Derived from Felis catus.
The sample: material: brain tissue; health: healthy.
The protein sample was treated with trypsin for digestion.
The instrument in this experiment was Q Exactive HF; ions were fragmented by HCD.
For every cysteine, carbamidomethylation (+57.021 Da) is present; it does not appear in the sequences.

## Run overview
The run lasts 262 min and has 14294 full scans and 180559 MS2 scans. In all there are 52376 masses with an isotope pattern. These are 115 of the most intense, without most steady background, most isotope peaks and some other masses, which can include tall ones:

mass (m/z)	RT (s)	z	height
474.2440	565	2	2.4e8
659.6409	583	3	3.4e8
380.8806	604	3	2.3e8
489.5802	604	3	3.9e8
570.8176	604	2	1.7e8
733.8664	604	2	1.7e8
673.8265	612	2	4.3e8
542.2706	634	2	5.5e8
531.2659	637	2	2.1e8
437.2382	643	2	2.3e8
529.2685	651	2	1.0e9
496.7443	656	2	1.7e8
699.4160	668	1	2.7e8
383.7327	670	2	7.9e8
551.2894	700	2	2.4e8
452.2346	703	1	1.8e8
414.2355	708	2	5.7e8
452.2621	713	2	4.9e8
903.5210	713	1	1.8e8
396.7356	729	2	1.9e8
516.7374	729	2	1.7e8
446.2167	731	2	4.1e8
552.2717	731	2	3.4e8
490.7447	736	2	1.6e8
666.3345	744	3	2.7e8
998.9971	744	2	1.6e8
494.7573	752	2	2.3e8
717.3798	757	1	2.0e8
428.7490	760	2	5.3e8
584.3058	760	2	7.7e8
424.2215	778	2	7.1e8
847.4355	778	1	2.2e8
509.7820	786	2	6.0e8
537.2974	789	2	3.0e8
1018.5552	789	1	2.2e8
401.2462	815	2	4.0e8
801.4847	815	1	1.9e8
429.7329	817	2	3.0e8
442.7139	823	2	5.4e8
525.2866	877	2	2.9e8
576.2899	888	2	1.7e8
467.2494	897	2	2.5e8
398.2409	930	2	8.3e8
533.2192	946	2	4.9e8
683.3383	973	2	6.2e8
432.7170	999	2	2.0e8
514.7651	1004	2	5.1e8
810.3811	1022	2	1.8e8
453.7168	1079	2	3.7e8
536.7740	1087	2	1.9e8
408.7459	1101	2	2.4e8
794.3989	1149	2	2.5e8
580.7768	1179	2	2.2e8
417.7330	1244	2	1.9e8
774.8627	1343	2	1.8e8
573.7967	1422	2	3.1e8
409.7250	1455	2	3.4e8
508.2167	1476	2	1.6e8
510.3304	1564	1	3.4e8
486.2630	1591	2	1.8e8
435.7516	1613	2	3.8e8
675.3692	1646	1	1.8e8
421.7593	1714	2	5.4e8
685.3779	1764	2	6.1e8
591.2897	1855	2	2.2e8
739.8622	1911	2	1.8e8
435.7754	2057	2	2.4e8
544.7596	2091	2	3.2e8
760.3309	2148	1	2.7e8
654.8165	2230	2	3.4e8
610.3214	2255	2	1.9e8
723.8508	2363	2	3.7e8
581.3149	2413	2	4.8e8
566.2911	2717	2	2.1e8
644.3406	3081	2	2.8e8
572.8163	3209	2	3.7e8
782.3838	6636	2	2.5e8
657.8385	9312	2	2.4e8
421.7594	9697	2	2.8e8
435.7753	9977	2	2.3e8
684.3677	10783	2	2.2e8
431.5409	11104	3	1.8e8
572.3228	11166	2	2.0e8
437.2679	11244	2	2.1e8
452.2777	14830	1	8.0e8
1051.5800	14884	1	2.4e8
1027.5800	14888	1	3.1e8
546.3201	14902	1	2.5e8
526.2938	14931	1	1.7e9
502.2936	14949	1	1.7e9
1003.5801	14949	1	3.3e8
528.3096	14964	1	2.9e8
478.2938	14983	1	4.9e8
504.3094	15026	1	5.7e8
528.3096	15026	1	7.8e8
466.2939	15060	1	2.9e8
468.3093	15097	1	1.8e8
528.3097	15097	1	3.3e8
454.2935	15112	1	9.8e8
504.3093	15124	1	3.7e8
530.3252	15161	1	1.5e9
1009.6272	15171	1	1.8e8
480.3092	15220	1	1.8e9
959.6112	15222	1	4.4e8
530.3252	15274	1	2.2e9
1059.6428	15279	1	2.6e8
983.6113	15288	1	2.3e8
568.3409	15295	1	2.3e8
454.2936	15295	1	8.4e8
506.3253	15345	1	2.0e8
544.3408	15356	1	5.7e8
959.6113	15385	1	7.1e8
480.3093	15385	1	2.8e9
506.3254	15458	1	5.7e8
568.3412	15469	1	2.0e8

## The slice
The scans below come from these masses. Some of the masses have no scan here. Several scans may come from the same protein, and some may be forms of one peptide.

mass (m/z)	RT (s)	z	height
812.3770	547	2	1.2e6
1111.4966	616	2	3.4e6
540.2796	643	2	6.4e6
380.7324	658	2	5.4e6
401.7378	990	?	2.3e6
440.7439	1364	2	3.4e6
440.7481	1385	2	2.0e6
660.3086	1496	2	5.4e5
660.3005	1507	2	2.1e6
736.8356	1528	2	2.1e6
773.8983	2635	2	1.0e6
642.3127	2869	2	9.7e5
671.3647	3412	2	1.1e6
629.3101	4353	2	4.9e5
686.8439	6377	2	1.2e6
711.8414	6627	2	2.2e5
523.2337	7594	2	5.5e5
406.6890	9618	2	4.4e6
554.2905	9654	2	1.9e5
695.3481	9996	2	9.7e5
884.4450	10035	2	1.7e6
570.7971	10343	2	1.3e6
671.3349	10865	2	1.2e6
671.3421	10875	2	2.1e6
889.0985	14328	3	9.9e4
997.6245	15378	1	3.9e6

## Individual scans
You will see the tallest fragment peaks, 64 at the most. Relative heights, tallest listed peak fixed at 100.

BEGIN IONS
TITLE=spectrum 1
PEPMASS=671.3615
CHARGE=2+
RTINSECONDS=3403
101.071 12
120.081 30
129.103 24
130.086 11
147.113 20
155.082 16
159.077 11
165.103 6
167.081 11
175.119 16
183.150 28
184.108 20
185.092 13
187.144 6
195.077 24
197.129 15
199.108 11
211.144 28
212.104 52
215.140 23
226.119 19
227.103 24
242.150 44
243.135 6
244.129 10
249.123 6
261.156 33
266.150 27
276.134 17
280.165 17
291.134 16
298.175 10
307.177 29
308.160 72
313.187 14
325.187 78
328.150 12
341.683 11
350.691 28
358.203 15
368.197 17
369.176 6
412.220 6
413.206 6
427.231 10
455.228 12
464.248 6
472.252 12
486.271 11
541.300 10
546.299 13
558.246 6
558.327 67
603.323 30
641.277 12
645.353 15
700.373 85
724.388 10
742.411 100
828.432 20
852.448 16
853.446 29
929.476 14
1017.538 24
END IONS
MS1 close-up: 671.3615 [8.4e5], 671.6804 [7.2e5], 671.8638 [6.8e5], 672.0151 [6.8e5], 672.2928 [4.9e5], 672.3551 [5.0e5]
Explained peaks: [(101.071, "immonium Q"), (120.081, "immonium F"), (129.103, "y1-H2O"), (130.086, "y1-NH3"), (147.113, "y1"), (167.081, "int(PS-H2O)"), (183.150, "int(PL-CO)"), (184.108, "a2"), (185.092, "int(PS)"), (195.077, "b2-NH3"), (211.144, "int(PL)"), (212.104, "b2"), (226.119, "int(QP)"), (244.129, "y2-NH3"), (261.156, "y2"), (276.134, "int(FQ)"), (280.165, "int(PSL-H2O)"), (298.175, "int(PSL)"), (307.177, "b3-H2O"), (308.160, "b3-NH3"), (325.187, "b3"), (369.176, "int(PSPS)"), (412.220, "int(PSLN)"), (455.228, "b4-NH3"), (472.252, "b4"), (486.271, "int(PLFQ)"), (541.300, "y5-NH3"), (558.327, "y5"), (645.353, "y6"), (742.411, "y7"), (853.446, "y8-NH3"), (1017.538, "y9")]
Best match: NPLFQPSPSLNK
Match probability: 99%
Alternatives: n/a
From: 3-hydroxyacyl-CoA dehydrogenase (HADH, A0ABI7YAW0)
Likely co-fragmented peptide: AGLAPETTETLTGAPGTAQAR (3+), giving y1 175.119, b3 242.150, b4 313.187, y5 546.299, y6 603.323, y7 700.373, y9 828.432, y10 929.476

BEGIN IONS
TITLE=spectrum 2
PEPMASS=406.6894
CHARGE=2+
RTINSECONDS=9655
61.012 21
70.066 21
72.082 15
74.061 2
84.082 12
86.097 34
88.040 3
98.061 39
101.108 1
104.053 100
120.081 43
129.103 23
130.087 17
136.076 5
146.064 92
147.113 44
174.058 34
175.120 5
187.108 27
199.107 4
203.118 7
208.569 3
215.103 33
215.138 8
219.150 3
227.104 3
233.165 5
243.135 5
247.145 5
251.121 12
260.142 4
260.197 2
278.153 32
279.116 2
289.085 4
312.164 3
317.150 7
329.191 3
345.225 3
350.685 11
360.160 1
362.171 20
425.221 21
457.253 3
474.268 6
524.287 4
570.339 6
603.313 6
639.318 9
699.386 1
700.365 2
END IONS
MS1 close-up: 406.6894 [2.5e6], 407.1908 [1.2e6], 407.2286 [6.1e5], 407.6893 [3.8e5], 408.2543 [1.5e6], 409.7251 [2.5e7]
Explained peaks: no ion series assigned
Best match: no peptide assigned

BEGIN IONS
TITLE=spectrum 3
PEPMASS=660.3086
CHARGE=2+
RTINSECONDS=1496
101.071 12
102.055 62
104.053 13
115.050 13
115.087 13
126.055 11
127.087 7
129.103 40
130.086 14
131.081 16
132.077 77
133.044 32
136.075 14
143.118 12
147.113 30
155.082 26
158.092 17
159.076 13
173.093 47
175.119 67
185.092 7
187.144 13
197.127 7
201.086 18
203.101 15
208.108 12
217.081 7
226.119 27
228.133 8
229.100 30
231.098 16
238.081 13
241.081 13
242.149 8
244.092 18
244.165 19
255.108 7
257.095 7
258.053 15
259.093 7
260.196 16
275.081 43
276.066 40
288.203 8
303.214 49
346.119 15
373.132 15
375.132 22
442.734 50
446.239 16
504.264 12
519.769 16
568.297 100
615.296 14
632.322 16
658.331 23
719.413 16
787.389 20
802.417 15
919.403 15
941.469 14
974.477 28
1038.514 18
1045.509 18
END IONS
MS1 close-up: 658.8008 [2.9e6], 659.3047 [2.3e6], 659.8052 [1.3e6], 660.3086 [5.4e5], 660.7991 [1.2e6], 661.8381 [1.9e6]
Explained peaks: [(101.071, "immonium Q"), (102.055, "immonium E"), (129.103, "y1-H2O"), (130.086, "y1-NH3"), (133.044, "immonium C(cam)"), (147.113, "y1"), (258.053, "b2-NH3"), (260.196, "y2"), (275.081, "b2"), (346.119, "b3"), (504.264, "y4"), (615.296, "y5-NH3"), (632.322, "y5"), (802.417, "y7"), (974.477, "y9"), (1045.509, "y10")]
Best match: NCAGDAVQEDLK
Match probability: 99%
Alternatives: n/a
From: Capping protein regulator and myosin 1 linker 1 (CARMIL1, A0ABI7YL61)

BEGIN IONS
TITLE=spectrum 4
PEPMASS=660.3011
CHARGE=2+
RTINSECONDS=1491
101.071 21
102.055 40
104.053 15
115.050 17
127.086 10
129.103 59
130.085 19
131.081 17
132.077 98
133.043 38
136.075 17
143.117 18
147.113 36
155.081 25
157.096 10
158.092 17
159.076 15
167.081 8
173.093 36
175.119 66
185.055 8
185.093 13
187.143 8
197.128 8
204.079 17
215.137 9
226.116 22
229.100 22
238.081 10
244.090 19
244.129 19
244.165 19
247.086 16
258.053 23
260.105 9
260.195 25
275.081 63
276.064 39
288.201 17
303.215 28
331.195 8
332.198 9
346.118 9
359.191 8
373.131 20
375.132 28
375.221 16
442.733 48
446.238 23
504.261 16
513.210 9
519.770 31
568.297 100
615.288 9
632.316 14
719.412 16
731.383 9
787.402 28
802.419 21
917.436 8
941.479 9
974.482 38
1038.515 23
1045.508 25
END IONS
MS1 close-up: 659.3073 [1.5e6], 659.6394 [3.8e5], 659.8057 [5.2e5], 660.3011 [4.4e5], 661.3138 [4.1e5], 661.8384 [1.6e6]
Same precursor as scan 3 and at about the same time. The peaks in common include scan 3's b3, y1, y2, y4, y5, y7, y9 and y10.
Explained peaks: [(101.071, "immonium Q"), (102.055, "immonium E"), (129.103, "y1-H2O"), (130.085, "y1-NH3"), (133.043, "immonium C(cam)"), (147.113, "y1"), (244.090, "int(AGD)"), (247.086, "a2"), (258.053, "b2-NH3"), (260.195, "y2"), (275.081, "b2"), (346.118, "b3"), (373.131, "int(QED)"), (375.221, "y3"), (504.261, "y4"), (615.288, "y5-NH3"), (632.316, "y5"), (731.383, "y6"), (802.419, "y7"), (917.436, "y8"), (974.482, "y9"), (1045.508, "y10")]
Best match: NCAGDAVQEDLK
Match probability: 99%
Alternatives: n/a
From: Capping protein regulator and myosin 1 linker 1 (CARMIL1, A0ABI7YL61)

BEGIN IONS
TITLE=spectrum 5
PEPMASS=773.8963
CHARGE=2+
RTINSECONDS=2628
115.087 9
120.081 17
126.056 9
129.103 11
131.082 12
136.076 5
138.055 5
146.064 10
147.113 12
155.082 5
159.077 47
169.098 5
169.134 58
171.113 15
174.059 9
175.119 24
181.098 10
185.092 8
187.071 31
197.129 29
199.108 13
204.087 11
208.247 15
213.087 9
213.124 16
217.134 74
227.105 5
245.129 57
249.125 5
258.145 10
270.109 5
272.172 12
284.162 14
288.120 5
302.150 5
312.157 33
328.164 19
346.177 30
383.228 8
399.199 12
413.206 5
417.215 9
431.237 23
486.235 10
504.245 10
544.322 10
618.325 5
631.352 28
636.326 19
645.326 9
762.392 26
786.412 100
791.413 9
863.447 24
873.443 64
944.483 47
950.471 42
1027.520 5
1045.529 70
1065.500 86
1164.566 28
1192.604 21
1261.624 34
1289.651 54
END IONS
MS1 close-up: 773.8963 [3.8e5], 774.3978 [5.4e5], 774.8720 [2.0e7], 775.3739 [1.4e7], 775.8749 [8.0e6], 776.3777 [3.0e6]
Explained peaks: [(120.081, "immonium F"), (131.082, "a2"), (159.077, "b2"), (175.119, "y1"), (258.145, "b3"), (272.172, "y2"), (328.164, "int(PFT-H2O)"), (346.177, "int(PFT)"), (417.215, "int(PFTA)"), (504.245, "int(PFTAS)"), (618.325, "y6"), (636.326, "y13-H2O++"), (645.326, "y13++"), (786.412, "y8"), (873.443, "y9"), (944.483, "y10"), (1027.520, "y11-H2O"), (1045.529, "y11"), (1192.604, "y12"), (1289.651, "y13")]
Best match: SAVPFTASPATSSAPR
Match probability: 99%
Alternatives: n/a
From: PDZ and LIM domain 1 (PDLIM1, A0ABI7XWP8)
Likely co-fragmented peptide: GETPVNSTMSIGQAR (2+), giving b2 187.071, b3 288.120, y4 431.237, y5 544.322, y6 631.352, y7 762.392, y8 863.447, y9 950.471

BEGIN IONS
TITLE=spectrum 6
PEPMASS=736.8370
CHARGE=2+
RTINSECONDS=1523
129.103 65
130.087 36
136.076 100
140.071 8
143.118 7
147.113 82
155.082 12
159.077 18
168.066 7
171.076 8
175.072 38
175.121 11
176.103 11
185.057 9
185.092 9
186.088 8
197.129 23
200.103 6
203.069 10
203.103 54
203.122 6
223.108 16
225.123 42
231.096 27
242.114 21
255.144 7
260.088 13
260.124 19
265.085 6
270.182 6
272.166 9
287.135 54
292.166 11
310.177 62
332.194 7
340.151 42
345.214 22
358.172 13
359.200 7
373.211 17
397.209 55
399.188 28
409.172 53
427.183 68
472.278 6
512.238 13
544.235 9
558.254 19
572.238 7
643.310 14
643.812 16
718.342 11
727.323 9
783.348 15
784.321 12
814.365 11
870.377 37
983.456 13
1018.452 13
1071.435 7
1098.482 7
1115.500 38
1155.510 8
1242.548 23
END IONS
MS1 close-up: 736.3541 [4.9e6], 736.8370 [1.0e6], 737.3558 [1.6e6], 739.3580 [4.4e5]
Explained peaks: [(136.076, "immonium Y"), (175.121, "y1"), (203.103, "a2"), (231.096, "b2"), (255.144, "y2-NH3"), (260.088, "int(SGD)"), (359.200, "y3"), (427.183, "y7-NH3++"), (783.348, "y6"), (870.377, "y7"), (983.456, "y8"), (1098.482, "y9"), (1155.510, "y10"), (1242.548, "y11")]
Best match: TESGDISTCYSPR
Match probability: 90%
Alternatives: n/a
From: Rho guanine nucleotide exchange factor 12 (ARHGEF12, M3X136)

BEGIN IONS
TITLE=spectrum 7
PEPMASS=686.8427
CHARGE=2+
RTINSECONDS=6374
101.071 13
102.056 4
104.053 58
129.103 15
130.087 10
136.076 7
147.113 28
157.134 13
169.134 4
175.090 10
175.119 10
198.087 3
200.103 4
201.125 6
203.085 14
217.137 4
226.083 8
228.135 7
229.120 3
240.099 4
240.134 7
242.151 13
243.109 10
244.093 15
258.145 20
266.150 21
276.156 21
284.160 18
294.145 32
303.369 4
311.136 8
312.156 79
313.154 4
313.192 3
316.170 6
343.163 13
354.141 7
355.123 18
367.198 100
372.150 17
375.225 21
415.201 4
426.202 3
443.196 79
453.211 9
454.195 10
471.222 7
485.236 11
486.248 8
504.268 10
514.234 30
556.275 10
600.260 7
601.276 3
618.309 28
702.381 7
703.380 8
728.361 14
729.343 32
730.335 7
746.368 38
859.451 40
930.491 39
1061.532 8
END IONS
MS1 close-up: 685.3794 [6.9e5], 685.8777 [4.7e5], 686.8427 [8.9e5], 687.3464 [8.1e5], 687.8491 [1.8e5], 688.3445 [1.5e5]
Explained peaks: [(101.071, "immonium Q"), (102.056, "immonium E"), (104.053, "immonium M"), (129.103, "y1-H2O"), (130.087, "y1-NH3"), (147.113, "y1"), (175.090, "int(MA-CO)"), (201.125, "int(SI)"), (203.085, "int(MA)"), (226.083, "int(NE-H2O)"), (229.120, "int(EV)"), (242.151, "int(IQ)"), (243.109, "int(QN)"), (244.093, "int(NE)"), (258.145, "y2-H2O"), (276.156, "y2"), (284.160, "a3"), (294.145, "b3-H2O"), (312.156, "b3"), (316.170, "int(IMA)"), (343.163, "int(NEV)"), (354.141, "int(QNE-H2O)"), (372.150, "int(QNE)"), (375.225, "y3"), (415.201, "a4"), (443.196, "b4"), (471.222, "int(QNEV)"), (485.236, "int(IQNE)"), (504.268, "y4"), (514.234, "b5"), (618.309, "y5"), (728.361, "y6-H2O"), (729.343, "y6-NH3"), (746.368, "y6"), (859.451, "y7"), (930.491, "y8"), (1061.532, "y9")]
Best match: [Gln->pyro-Glu]-QSIMAIQNEVEK
Match probability: 99%
Alternatives: n/a
From: Actinin alpha 2 (ACTN2, A0ABI7XGL5)

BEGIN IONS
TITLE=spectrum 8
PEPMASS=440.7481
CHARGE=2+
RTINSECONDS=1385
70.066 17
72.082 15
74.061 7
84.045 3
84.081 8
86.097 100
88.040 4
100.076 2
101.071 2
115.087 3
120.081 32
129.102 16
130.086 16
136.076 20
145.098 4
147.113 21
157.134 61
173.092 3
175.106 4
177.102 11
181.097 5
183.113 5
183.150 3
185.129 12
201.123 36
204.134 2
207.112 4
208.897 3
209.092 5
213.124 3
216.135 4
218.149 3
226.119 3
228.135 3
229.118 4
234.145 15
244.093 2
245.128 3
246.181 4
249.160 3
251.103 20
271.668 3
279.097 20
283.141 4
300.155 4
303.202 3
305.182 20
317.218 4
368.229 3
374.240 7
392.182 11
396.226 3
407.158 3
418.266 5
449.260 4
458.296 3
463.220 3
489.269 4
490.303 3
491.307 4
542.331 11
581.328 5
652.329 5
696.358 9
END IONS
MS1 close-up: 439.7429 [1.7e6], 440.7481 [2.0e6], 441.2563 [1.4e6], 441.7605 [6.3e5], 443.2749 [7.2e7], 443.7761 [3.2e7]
Explained peaks: [(84.081, "immonium K-NH3"), (86.097, "immonium L/I"), (88.040, "immonium D"), (129.102, "y1-H2O"), (130.086, "y1-NH3"), (136.076, "immonium Y"), (147.113, "y1"), (157.134, "a2"), (185.129, "b2"), (201.123, "y4-NH3++"), (216.135, "y2-H2O"), (229.118, "int(LD)"), (234.145, "y2"), (251.103, "int(DY-CO)"), (279.097, "int(DY)"), (300.155, "b3"), (305.182, "y3"), (392.182, "int(LDY)"), (418.266, "y4"), (463.220, "b4"), (581.328, "y5"), (696.358, "y6")]
Best match: ALDYIASK
Match probability: 99%
Alternatives: n/a
From: Actinin alpha 2 (ACTN2, A0ABI7XGL5)

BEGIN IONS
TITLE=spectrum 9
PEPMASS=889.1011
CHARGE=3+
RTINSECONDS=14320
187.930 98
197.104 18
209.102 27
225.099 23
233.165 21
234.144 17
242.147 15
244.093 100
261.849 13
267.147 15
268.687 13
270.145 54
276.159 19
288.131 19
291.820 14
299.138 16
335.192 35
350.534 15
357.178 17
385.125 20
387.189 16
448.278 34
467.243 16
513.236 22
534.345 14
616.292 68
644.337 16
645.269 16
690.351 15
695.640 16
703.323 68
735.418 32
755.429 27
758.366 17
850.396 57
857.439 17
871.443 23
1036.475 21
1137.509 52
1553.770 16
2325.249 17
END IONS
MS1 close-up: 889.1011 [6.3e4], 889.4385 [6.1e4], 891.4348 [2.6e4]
Explained peaks: [(244.093, "b2"), (276.159, "y2"), (299.138, "int(SGPG)"), (357.178, "int(IDQ)"), (387.189, "y3-H2O"), (513.236, "b5-H2O"), (616.292, "y6"), (644.337, "b6"), (703.323, "y7"), (850.396, "y8"), (1036.475, "y9"), (1137.509, "y10")]
Best match: NETSVIDQIGEDLLTWFSGPGEEK picked at isotope +1
Match probability: 85%
Alternatives: n/a
From: Rho guanine nucleotide exchange factor 12 (ARHGEF12, M3X136)

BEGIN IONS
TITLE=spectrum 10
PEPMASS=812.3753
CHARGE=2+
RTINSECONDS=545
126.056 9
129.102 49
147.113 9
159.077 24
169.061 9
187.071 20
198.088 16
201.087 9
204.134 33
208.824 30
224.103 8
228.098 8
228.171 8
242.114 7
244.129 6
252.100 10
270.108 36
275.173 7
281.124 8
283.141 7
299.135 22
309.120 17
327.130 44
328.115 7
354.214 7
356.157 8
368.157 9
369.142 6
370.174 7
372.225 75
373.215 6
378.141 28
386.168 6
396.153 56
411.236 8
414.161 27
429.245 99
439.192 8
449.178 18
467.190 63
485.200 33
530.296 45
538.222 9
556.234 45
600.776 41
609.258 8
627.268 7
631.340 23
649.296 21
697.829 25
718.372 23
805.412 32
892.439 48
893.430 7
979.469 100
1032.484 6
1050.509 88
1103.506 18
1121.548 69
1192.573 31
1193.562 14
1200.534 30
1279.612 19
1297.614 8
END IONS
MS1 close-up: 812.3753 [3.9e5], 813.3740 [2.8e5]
Explained peaks: [(129.102, "y1-H2O"), (147.113, "y1"), (159.077, "a2"), (169.061, "b2-H2O"), (187.071, "b2"), (204.134, "y2"), (270.108, "b3-H2O"), (275.173, "y3"), (283.141, "int(GPAG)"), (327.130, "b4-H2O"), (354.214, "y4-H2O"), (372.225, "y4"), (414.161, "b5-H2O"), (429.245, "y5"), (485.200, "b6-H2O"), (530.296, "y6"), (556.234, "b7-H2O"), (627.268, "b8-H2O"), (631.340, "y7"), (718.372, "y8"), (805.412, "y9"), (892.439, "y10"), (979.469, "y11"), (1032.484, "y12-H2O"), (1050.509, "y12"), (1121.548, "y13"), (1192.573, "y14"), (1279.612, "y15")]
Best match: EGTGSAAASSSSTTGPAGK
Match probability: 99%
Alternatives: n/a
From: Eukaryotic translation initiation factor 3 subunit H (EIF3H, A0ABI7XPJ9)

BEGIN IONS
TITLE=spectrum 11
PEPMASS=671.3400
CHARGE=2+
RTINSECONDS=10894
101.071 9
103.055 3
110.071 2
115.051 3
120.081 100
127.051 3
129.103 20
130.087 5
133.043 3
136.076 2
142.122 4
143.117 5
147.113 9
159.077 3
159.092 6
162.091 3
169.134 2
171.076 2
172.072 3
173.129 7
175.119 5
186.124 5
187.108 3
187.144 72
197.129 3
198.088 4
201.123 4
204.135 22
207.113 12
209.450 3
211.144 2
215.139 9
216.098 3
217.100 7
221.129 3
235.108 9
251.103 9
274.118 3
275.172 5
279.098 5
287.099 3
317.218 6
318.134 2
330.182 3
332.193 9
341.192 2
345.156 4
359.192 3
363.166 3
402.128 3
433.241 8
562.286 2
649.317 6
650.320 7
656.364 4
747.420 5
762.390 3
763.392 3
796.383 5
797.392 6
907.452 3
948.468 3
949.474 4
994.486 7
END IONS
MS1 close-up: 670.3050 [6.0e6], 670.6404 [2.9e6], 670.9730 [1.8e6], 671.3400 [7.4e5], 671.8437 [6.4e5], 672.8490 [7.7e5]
Explained peaks: [(120.081, "immonium F"), (129.103, "y1-H2O"), (130.087, "y1-NH3"), (133.043, "immonium C(cam)"), (147.113, "y1"), (186.124, "y2-H2O"), (187.108, "y2-NH3"), (204.135, "y2"), (207.113, "a2"), (217.100, "b2-H2O"), (235.108, "b2"), (317.218, "y3"), (330.182, "b3-H2O"), (747.420, "y7"), (907.452, "y8"), (994.486, "y9")]
Best match: FSLSCSETLLGK
Match probability: 99%
Alternatives: n/a
From: Guanine deaminase (GDA, A0ABI7ZYE6)

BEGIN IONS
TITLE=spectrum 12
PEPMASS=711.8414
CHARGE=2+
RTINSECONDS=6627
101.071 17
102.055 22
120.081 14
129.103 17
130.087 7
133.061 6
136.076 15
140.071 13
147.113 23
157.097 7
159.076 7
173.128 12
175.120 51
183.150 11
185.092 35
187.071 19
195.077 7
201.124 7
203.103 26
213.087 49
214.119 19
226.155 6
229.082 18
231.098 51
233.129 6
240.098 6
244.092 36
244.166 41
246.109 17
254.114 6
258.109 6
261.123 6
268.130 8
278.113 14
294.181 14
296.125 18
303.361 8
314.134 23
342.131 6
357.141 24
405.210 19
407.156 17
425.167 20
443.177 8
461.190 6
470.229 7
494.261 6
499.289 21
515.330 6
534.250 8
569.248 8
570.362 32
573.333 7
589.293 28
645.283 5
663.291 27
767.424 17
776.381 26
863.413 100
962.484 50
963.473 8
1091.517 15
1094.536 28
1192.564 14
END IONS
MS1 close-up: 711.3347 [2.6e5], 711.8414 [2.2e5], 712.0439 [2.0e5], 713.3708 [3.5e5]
Explained peaks: [(102.055, "a1"), (173.128, "int(SI-CO)"), (175.120, "y1"), (201.124, "int(SI)"), (203.103, "a2"), (213.087, "b2-H2O"), (231.098, "b2"), (314.134, "b3-H2O"), (405.210, "y3"), (443.177, "b4-H2O"), (461.190, "b4"), (534.250, "y4"), (645.283, "y5-H2O"), (663.291, "y5"), (776.381, "y6"), (863.413, "y7"), (962.484, "y8"), (1091.517, "y9"), (1192.564, "y10")]
Best match: ETTEVSIEETER
Match probability: 99%
Alternatives: n/a
From: Guanine deaminase (GDA, A0ABI7ZYE6)

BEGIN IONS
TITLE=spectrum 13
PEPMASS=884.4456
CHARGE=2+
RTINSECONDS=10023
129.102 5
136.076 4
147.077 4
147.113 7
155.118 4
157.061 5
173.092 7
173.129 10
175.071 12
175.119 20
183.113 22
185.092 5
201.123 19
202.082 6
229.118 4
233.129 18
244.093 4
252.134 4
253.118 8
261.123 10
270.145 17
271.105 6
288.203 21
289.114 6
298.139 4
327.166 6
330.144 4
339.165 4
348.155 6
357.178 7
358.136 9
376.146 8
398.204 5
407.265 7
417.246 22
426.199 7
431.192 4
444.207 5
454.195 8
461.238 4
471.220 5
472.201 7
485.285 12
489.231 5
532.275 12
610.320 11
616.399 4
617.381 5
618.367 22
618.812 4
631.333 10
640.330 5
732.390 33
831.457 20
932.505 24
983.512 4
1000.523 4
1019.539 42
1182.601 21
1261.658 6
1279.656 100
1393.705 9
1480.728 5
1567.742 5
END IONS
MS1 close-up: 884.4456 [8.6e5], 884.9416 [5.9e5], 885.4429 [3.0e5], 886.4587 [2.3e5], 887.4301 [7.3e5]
Explained peaks: [(136.076, "immonium Y"), (147.077, "int(SS-CO)"), (157.061, "int(SS-H2O)"), (173.129, "a2"), (175.071, "int(SS)"), (175.119, "y1"), (183.113, "b2-H2O"), (201.123, "b2"), (202.082, "int(SN)"), (233.129, "int(PY-CO)"), (261.123, "int(PY)"), (270.145, "b3-H2O"), (271.105, "int(SSN-H2O)"), (288.203, "y2"), (289.114, "int(SSN)"), (330.144, "int(PYS-H2O)"), (348.155, "int(PYS)"), (357.178, "b4-H2O"), (376.146, "int(SSSN)"), (417.246, "y3"), (461.238, "a5"), (471.220, "b5-H2O"), (472.201, "b5-NH3"), (489.231, "b5"), (532.275, "y4"), (640.330, "y11++"), (732.390, "y6"), (831.457, "y7"), (932.505, "y8"), (1019.539, "y9"), (1182.601, "y10"), (1279.656, "y11"), (1393.705, "y12"), (1480.728, "y13")]
Best match: ISSSNPYSTVTVDELR
Match probability: 99%
Alternatives: n/a
From: Actinin alpha 2 (ACTN2, A0ABI7XGL5)

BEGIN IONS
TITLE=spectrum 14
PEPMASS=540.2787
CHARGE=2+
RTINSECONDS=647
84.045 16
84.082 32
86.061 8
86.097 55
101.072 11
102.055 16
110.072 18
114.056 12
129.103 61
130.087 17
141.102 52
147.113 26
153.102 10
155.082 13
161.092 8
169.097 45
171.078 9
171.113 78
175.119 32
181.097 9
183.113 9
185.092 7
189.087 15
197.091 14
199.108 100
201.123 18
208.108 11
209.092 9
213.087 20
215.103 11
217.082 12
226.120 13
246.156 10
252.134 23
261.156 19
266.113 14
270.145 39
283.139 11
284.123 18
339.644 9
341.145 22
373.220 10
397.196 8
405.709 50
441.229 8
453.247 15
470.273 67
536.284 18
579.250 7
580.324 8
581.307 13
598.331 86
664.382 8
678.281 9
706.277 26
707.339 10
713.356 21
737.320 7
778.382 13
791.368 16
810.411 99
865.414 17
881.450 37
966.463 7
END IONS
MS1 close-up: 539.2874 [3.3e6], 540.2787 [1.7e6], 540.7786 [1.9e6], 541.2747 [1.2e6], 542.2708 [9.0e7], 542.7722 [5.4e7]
Explained peaks: [(84.045, "immonium Q-NH3"), (101.072, "immonium Q"), (141.102, "int(PA-CO)"), (169.097, "int(PA)"), (171.113, "a2"), (175.119, "y1"), (181.097, "b2-H2O"), (185.092, "int(PD-CO)"), (199.108, "b2"), (213.087, "int(PD)"), (226.120, "int(QP)"), (252.134, "b3-H2O"), (270.145, "b3"), (284.123, "int(APD)"), (341.145, "int(PDQ)"), (373.220, "y3"), (397.196, "y7-NH3++"), (405.709, "y7++"), (441.229, "y8++"), (453.247, "y4-NH3"), (470.273, "y4"), (580.324, "y5-H2O"), (581.307, "y5-NH3"), (598.331, "y5"), (707.339, "b7"), (713.356, "y6"), (810.411, "y7"), (881.450, "y8")]
Best match: TPAPDQPPTR
Match probability: 99%
Alternatives: n/a
From: SAP domain-containing protein (MRTFB, A0ABI7X8J8)

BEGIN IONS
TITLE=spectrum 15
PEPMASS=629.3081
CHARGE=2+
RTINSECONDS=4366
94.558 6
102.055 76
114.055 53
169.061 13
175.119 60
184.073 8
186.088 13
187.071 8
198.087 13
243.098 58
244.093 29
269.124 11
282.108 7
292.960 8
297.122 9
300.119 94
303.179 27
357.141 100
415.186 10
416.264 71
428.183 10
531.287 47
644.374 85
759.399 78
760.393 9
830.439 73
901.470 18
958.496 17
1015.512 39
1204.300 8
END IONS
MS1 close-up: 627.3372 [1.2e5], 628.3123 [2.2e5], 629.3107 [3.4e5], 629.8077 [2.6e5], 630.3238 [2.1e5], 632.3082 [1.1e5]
Explained peaks: [(102.055, "immonium E"), (114.055, "b1"), (169.061, "int(EG-H2O)"), (175.119, "y1"), (186.088, "int(GGA)"), (187.071, "int(EG)"), (243.098, "b2"), (244.093, "int(EGG)"), (282.108, "b3-H2O"), (300.119, "b3"), (303.179, "y2"), (357.141, "b4"), (415.186, "int(ADLD)"), (416.264, "y3"), (428.183, "b5"), (531.287, "y4"), (644.374, "y5"), (759.399, "y6"), (830.439, "y7"), (901.470, "y8"), (958.496, "y9"), (1015.512, "y10")]
Best match: [Acetyl]-AEGGAADLDIQR
Match probability: 99%
Alternatives: n/a
From: Ubiquitin carboxyl-terminal hydrolase (USP15, A0ABI7XJW5)

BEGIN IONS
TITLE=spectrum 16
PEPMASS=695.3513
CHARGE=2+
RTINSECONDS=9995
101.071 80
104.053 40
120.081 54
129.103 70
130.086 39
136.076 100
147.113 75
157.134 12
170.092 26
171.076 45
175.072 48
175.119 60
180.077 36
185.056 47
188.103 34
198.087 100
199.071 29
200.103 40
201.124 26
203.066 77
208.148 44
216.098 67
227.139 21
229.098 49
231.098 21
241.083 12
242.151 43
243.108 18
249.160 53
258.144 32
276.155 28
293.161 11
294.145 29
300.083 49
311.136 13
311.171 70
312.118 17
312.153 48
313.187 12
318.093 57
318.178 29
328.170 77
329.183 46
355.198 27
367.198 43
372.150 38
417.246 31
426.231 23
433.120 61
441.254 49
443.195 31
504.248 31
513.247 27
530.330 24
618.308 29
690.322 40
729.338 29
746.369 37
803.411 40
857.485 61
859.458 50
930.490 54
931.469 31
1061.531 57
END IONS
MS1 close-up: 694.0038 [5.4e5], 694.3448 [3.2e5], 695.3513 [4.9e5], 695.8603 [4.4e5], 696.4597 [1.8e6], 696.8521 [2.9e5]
Relative to scan 7, the neutral mass is about 17.02 Da heavier. Shared peaks include scan 7's y1, y2, y5, y6, y7, y8 and y9.
Explained peaks: [(101.071, "a1"), (104.053, "immonium M"), (129.103, "y1-H2O"), (130.086, "y1-NH3"), (147.113, "y1"), (188.103, "a2"), (198.087, "b2-H2O"), (199.071, "b2-NH3"), (216.098, "b2"), (258.144, "y2-H2O"), (276.155, "y2"), (311.171, "b3-H2O"), (312.153, "b3-NH3"), (313.187, "int(AIQ)"), (329.183, "b3"), (372.150, "int(QNE)"), (443.195, "b4-NH3"), (513.247, "b5-H2O"), (618.308, "y5"), (729.338, "y6-NH3"), (746.369, "y6"), (859.458, "y7"), (930.490, "y8"), (1061.531, "y9")]
Best match: QSIMAIQNEVEK
Match probability: 99%
Alternatives: n/a
From: Actinin alpha 2 (ACTN2, A0ABI7XGL5)

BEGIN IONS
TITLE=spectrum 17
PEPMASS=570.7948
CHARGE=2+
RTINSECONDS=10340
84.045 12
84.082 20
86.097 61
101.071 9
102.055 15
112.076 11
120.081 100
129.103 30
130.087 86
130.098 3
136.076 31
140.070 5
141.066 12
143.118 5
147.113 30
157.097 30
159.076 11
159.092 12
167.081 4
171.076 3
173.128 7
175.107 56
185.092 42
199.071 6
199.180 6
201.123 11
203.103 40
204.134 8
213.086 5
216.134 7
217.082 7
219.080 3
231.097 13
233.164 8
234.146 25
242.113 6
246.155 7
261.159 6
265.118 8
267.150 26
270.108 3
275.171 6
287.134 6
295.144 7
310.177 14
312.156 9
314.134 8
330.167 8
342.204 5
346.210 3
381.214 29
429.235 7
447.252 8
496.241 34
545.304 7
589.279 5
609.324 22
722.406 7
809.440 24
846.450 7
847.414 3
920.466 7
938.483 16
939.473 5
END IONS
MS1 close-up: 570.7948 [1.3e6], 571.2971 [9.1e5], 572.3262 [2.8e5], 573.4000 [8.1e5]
Explained peaks: [(84.045, "immonium E-H2O"), (84.082, "immonium K-NH3"), (86.097, "immonium L/I"), (102.055, "immonium E"), (120.081, "immonium F"), (129.103, "y1-H2O"), (130.087, "y1-NH3"), (147.113, "y1"), (173.128, "int(SL-CO)"), (175.107, "a2"), (185.092, "b2-H2O"), (199.071, "int(ES-H2O)"), (201.123, "int(SL)"), (203.103, "b2"), (213.086, "int(TE-H2O)"), (216.134, "y2-H2O"), (217.082, "int(ES)"), (231.097, "int(TE)"), (234.146, "y2"), (312.156, "int(ESL-H2O)"), (314.134, "b3-H2O"), (330.167, "int(ESL)"), (342.204, "int(LID)"), (381.214, "y3"), (429.235, "int(SLID)"), (496.241, "y4"), (609.324, "y5"), (722.406, "y6"), (809.440, "y7"), (920.466, "y8-H2O"), (938.483, "y8")]
Best match: TTESLIDFSK
Match probability: 99%
Alternatives: n/a
From: 3-hydroxyacyl-CoA dehydrogenase (HADH, A0ABI7YAW0)

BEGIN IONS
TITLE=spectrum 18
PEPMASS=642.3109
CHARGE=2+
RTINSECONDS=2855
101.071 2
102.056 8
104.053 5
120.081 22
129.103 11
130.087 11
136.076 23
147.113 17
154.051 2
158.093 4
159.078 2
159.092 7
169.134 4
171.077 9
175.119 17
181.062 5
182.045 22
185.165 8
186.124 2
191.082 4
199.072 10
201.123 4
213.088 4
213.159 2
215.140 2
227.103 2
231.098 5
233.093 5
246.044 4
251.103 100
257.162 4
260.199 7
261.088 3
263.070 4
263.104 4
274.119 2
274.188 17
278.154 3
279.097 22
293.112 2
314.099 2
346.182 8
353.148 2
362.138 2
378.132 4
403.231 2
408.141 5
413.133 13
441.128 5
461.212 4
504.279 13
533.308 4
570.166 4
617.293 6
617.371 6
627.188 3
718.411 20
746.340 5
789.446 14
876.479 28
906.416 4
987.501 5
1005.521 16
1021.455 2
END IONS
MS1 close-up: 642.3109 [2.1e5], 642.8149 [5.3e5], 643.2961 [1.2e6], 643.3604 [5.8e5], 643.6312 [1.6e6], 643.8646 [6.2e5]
Explained peaks: [(102.056, "immonium E"), (136.076, "immonium Y"), (158.093, "y1-NH3"), (159.078, "int(SA)"), (175.119, "y1"), (213.088, "int(TE-H2O)"), (215.140, "int(TL)"), (231.098, "int(TE)"), (251.103, "a2"), (257.162, "y2-NH3"), (261.088, "b2-H2O"), (274.188, "y2"), (279.097, "b2"), (293.112, "int(YE)"), (403.231, "y3"), (408.141, "b3"), (504.279, "y4"), (718.411, "y6"), (789.446, "y7"), (876.479, "y8"), (1005.521, "y9")]
Best match: DYESATLTEVR
Match probability: 99%
Alternatives: n/a
From: Actinin alpha 2 (ACTN2, A0ABI7XGL5)

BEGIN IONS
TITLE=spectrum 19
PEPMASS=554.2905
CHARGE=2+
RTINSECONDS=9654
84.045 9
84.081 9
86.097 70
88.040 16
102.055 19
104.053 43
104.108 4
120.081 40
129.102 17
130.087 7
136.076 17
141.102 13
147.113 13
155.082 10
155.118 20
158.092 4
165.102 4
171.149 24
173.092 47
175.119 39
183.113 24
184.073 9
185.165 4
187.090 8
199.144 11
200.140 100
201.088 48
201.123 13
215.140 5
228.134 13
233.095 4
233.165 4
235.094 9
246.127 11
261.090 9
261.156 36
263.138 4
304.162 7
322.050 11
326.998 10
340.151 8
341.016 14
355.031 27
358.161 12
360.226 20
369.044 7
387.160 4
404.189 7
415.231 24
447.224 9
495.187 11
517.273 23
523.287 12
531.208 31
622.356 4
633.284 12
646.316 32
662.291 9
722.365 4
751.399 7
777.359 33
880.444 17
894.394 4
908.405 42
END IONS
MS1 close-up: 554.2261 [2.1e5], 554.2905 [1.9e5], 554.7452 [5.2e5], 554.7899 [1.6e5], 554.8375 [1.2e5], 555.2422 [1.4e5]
Explained peaks: [(84.045, "immonium E-H2O"), (84.081, "immonium K-NH3"), (86.097, "immonium L/I"), (102.055, "immonium E"), (129.102, "y1-H2O"), (130.087, "y1-NH3"), (136.076, "immonium Y"), (147.113, "y1"), (200.140, "a2"), (228.134, "b2"), (261.156, "y3"), (340.151, "b3-NH3"), (358.161, "int(EEV)"), (360.226, "y4"), (523.287, "y5"), (622.356, "y6"), (751.399, "y7"), (880.444, "y8")]
Best match: NIEEVYVGGK
Match probability: 99%
Alternatives: n/a
From: Guanine deaminase (GDA, A0ABI7ZYE6)
Likely co-fragmented peptide: AEMMELNDR (2+), giving y1 175.119, b2 201.088, y3 404.189, y4 517.273, y5 646.316, y6 777.359

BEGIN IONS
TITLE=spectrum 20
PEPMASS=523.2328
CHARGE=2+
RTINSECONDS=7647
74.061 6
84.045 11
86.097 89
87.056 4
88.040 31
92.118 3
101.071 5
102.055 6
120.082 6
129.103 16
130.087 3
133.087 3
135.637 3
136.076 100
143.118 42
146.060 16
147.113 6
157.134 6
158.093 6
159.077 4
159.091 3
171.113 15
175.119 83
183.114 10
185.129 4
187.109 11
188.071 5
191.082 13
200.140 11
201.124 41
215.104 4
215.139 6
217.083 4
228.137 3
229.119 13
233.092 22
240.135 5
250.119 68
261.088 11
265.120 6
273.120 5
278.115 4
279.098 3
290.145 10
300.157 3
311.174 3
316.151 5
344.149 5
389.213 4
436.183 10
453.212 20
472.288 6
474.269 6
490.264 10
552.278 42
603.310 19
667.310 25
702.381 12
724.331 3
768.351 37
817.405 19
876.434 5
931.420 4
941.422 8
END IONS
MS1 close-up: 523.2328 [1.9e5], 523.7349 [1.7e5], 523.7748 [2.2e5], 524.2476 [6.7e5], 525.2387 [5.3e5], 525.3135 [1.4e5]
Explained peaks: [(74.061, "immonium T"), (87.056, "a1"), (88.040, "immonium D"), (136.076, "immonium Y"), (158.093, "y1-NH3"), (175.119, "y1"), (187.109, "int(DV-CO)"), (215.104, "int(DV)"), (217.083, "int(TD)"), (250.119, "a2"), (261.088, "b2-NH3"), (265.120, "int(YT)"), (273.120, "y2-NH3"), (278.115, "b2"), (279.098, "int(YD)"), (290.145, "y2"), (316.151, "int(TDV)"), (436.183, "y3-NH3"), (453.212, "y3"), (552.278, "y4"), (667.310, "y5"), (768.351, "y6"), (931.420, "y7")]
Best match: NYTDVYDR
Match probability: 99%
Alternatives: n/a
From: Guanine deaminase (GDA, A0ABI7ZYE6)

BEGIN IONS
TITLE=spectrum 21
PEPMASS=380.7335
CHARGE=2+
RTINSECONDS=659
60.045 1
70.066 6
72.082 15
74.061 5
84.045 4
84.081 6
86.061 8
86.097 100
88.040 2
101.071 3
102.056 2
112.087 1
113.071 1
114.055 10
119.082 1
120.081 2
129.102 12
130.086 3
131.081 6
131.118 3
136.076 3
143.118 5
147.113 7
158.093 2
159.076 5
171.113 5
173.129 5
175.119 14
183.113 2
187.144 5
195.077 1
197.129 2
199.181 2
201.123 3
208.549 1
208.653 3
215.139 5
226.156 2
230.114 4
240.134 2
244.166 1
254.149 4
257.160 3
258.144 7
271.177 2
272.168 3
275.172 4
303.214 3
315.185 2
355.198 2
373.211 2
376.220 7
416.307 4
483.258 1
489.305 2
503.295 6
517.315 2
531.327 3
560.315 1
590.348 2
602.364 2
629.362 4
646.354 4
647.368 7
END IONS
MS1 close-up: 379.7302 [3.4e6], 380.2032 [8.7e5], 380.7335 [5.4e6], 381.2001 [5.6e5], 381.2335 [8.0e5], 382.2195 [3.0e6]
Explained peaks: [(74.061, "immonium T"), (84.045, "immonium Q-NH3"), (84.081, "immonium K-NH3"), (86.097, "immonium L/I"), (101.071, "immonium Q"), (129.102, "y1-H2O"), (130.086, "y1-NH3"), (131.081, "int(GT-CO)"), (143.118, "a2"), (147.113, "y1"), (159.076, "int(GT)"), (171.113, "b2"), (187.144, "int(TL-CO)"), (197.129, "int(TL-H2O)"), (215.139, "int(TL)"), (230.114, "int(TQ)"), (244.166, "a3"), (254.149, "b3-H2O"), (257.160, "y2-H2O"), (258.144, "y2-NH3"), (275.172, "y2"), (315.185, "y6-H2O++"), (373.211, "int(GTLT)"), (376.220, "y3"), (489.305, "y4"), (590.348, "y5"), (629.362, "y6-H2O"), (647.368, "y6")]
Best match: LGTLTQK
Match probability: 95%
Alternatives: n/a
From: Actinin alpha 2 (ACTN2, A0ABI7XGL5)

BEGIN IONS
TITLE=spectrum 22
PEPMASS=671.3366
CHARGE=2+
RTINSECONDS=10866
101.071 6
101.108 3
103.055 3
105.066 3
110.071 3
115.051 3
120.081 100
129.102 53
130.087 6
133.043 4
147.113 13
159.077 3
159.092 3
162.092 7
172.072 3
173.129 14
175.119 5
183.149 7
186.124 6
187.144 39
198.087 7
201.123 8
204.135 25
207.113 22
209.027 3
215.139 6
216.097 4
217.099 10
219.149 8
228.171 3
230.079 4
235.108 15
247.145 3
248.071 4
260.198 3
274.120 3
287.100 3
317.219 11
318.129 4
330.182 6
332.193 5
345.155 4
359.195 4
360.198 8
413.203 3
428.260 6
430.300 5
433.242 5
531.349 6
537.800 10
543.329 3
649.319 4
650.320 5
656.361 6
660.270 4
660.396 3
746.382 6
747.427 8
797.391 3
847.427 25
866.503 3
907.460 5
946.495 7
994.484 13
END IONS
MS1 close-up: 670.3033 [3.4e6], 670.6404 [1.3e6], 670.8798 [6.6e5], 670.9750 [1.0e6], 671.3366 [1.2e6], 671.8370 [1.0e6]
The same precursor as scan 11 and at about the same time. Recurring here: that scan's b2, y1, y2, y3, y7, y8 and y9.
Explained peaks: [(101.108, "immonium K"), (120.081, "immonium F"), (129.102, "y1-H2O"), (130.087, "y1-NH3"), (133.043, "immonium C(cam)"), (147.113, "y1"), (173.129, "int(SL-CO)"), (186.124, "y2-H2O"), (187.144, "int(TL-CO)"), (201.123, "int(SL)"), (204.135, "y2"), (207.113, "a2"), (215.139, "int(TL)"), (217.099, "b2-H2O"), (235.108, "b2"), (248.071, "int(SC)"), (317.219, "y3"), (318.129, "int(SET)"), (330.182, "b3-H2O"), (430.300, "y4"), (531.349, "y5"), (660.396, "y6"), (747.427, "y7"), (907.460, "y8"), (994.484, "y9")]
Best match: FSLSCSETLLGK
Match probability: 99%
Alternatives: n/a
From: Guanine deaminase (GDA, A0ABI7ZYE6)

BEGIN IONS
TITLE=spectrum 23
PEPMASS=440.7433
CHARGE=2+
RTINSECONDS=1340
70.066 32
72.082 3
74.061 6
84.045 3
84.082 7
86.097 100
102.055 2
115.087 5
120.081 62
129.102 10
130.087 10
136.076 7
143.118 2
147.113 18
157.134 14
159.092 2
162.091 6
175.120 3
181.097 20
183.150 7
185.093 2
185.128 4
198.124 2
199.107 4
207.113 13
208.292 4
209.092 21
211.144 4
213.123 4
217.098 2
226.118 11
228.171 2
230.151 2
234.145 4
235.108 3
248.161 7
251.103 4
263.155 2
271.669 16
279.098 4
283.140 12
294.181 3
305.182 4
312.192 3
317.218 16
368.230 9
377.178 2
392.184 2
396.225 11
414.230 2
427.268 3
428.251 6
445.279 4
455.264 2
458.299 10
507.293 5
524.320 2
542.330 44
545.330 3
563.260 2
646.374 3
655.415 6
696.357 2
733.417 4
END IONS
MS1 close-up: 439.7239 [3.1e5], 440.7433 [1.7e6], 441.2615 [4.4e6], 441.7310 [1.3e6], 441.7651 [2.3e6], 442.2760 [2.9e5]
Explained peaks: [(70.066, "immonium P"), (74.061, "immonium T"), (84.082, "immonium K-NH3"), (86.097, "immonium L/I"), (120.081, "immonium F"), (129.102, "y1-H2O"), (130.087, "y1-NH3"), (147.113, "y1"), (183.150, "int(PL-CO)"), (185.093, "int(SP)"), (207.113, "a2"), (211.144, "int(PL)"), (217.098, "b2-H2O"), (230.151, "y2-H2O"), (235.108, "b2"), (248.161, "y2"), (294.181, "int(PLT-H2O)"), (312.192, "int(PLT)"), (458.299, "y4"), (545.330, "y5"), (646.374, "y6"), (733.417, "y7")]
Best match: FSTSPLTK
Match probability: 99%
Alternatives: n/a
From: Lipase A, lysosomal acid type (LIPA, A0ABI7WC50)

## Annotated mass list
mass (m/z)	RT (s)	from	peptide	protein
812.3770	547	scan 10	EGTGSAAASSSSTTGPAGK	EIF3H
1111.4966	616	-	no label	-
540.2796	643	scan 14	TPAPDQPPTR	MRTFB
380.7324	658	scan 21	LGTLTQK	ACTN2
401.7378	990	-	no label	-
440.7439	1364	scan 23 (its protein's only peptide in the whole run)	FSTSPLTK	LIPA (rests on one peptide)
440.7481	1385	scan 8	ALDYIASK	ACTN2
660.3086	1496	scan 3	NCAGDAVQEDLK	CARMIL1
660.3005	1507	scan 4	NCAGDAVQEDLK	CARMIL1
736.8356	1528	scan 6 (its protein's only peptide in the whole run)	TESGDISTCYSPR	ARHGEF12 (rests on one peptide)
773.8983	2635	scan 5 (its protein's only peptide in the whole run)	SAVPFTASPATSSAPR	PDLIM1 (rests on one peptide)
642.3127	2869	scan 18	DYESATLTEVR	ACTN2
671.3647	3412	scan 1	NPLFQPSPSLNK	HADH
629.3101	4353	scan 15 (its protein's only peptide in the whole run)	[Acetyl]-AEGGAADLDIQR	USP15 (rests on one peptide)
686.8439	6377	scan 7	[Gln->pyro-Glu]-QSIMAIQNEVEK	ACTN2
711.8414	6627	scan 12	ETTEVSIEETER	GDA
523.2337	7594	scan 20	NYTDVYDR	GDA
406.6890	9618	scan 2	no label	-
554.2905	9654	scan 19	NIEEVYVGGK	GDA
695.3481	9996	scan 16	QSIMAIQNEVEK	ACTN2
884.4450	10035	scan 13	ISSSNPYSTVTVDELR	ACTN2
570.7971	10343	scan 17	TTESLIDFSK	HADH
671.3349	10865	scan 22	FSLSCSETLLGK	GDA
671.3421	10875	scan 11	FSLSCSETLLGK	GDA
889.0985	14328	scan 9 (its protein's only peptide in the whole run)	NETSVIDQIGEDLLTWFSGPGEEK picked at isotope +1	ARHGEF12 (rests on one peptide)
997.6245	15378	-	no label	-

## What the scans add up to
- Scans 1 and 17: 2 peptides of 3-hydroxyacyl-CoA dehydrogenase (HADH, A0ABI7YAW0). These scans cover residues 199-208 and 290-301 of its 320 residues.
- Scans 6 and 9: 2 peptides of Rho guanine nucleotide exchange factor 12 (ARHGEF12, M3X136). These scans cover residues 856-879 and 1317-1329 of its 1543 residues.
- Scans 7, 8, 13, 16, 18 and 21: 5 peptides of Actinin alpha 2 (ACTN2, A0ABI7XGL5). These scans cover residues 103-110, 428-438, 493-499, 573-584 and 593-608 of its 894 residues.
- Scans 11, 12, 19, 20 and 22: 4 peptides of Guanine deaminase (GDA, A0ABI7ZYE6). These scans cover residues 182-193, 214-225, 260-267 and 436-445 of its 454 residues.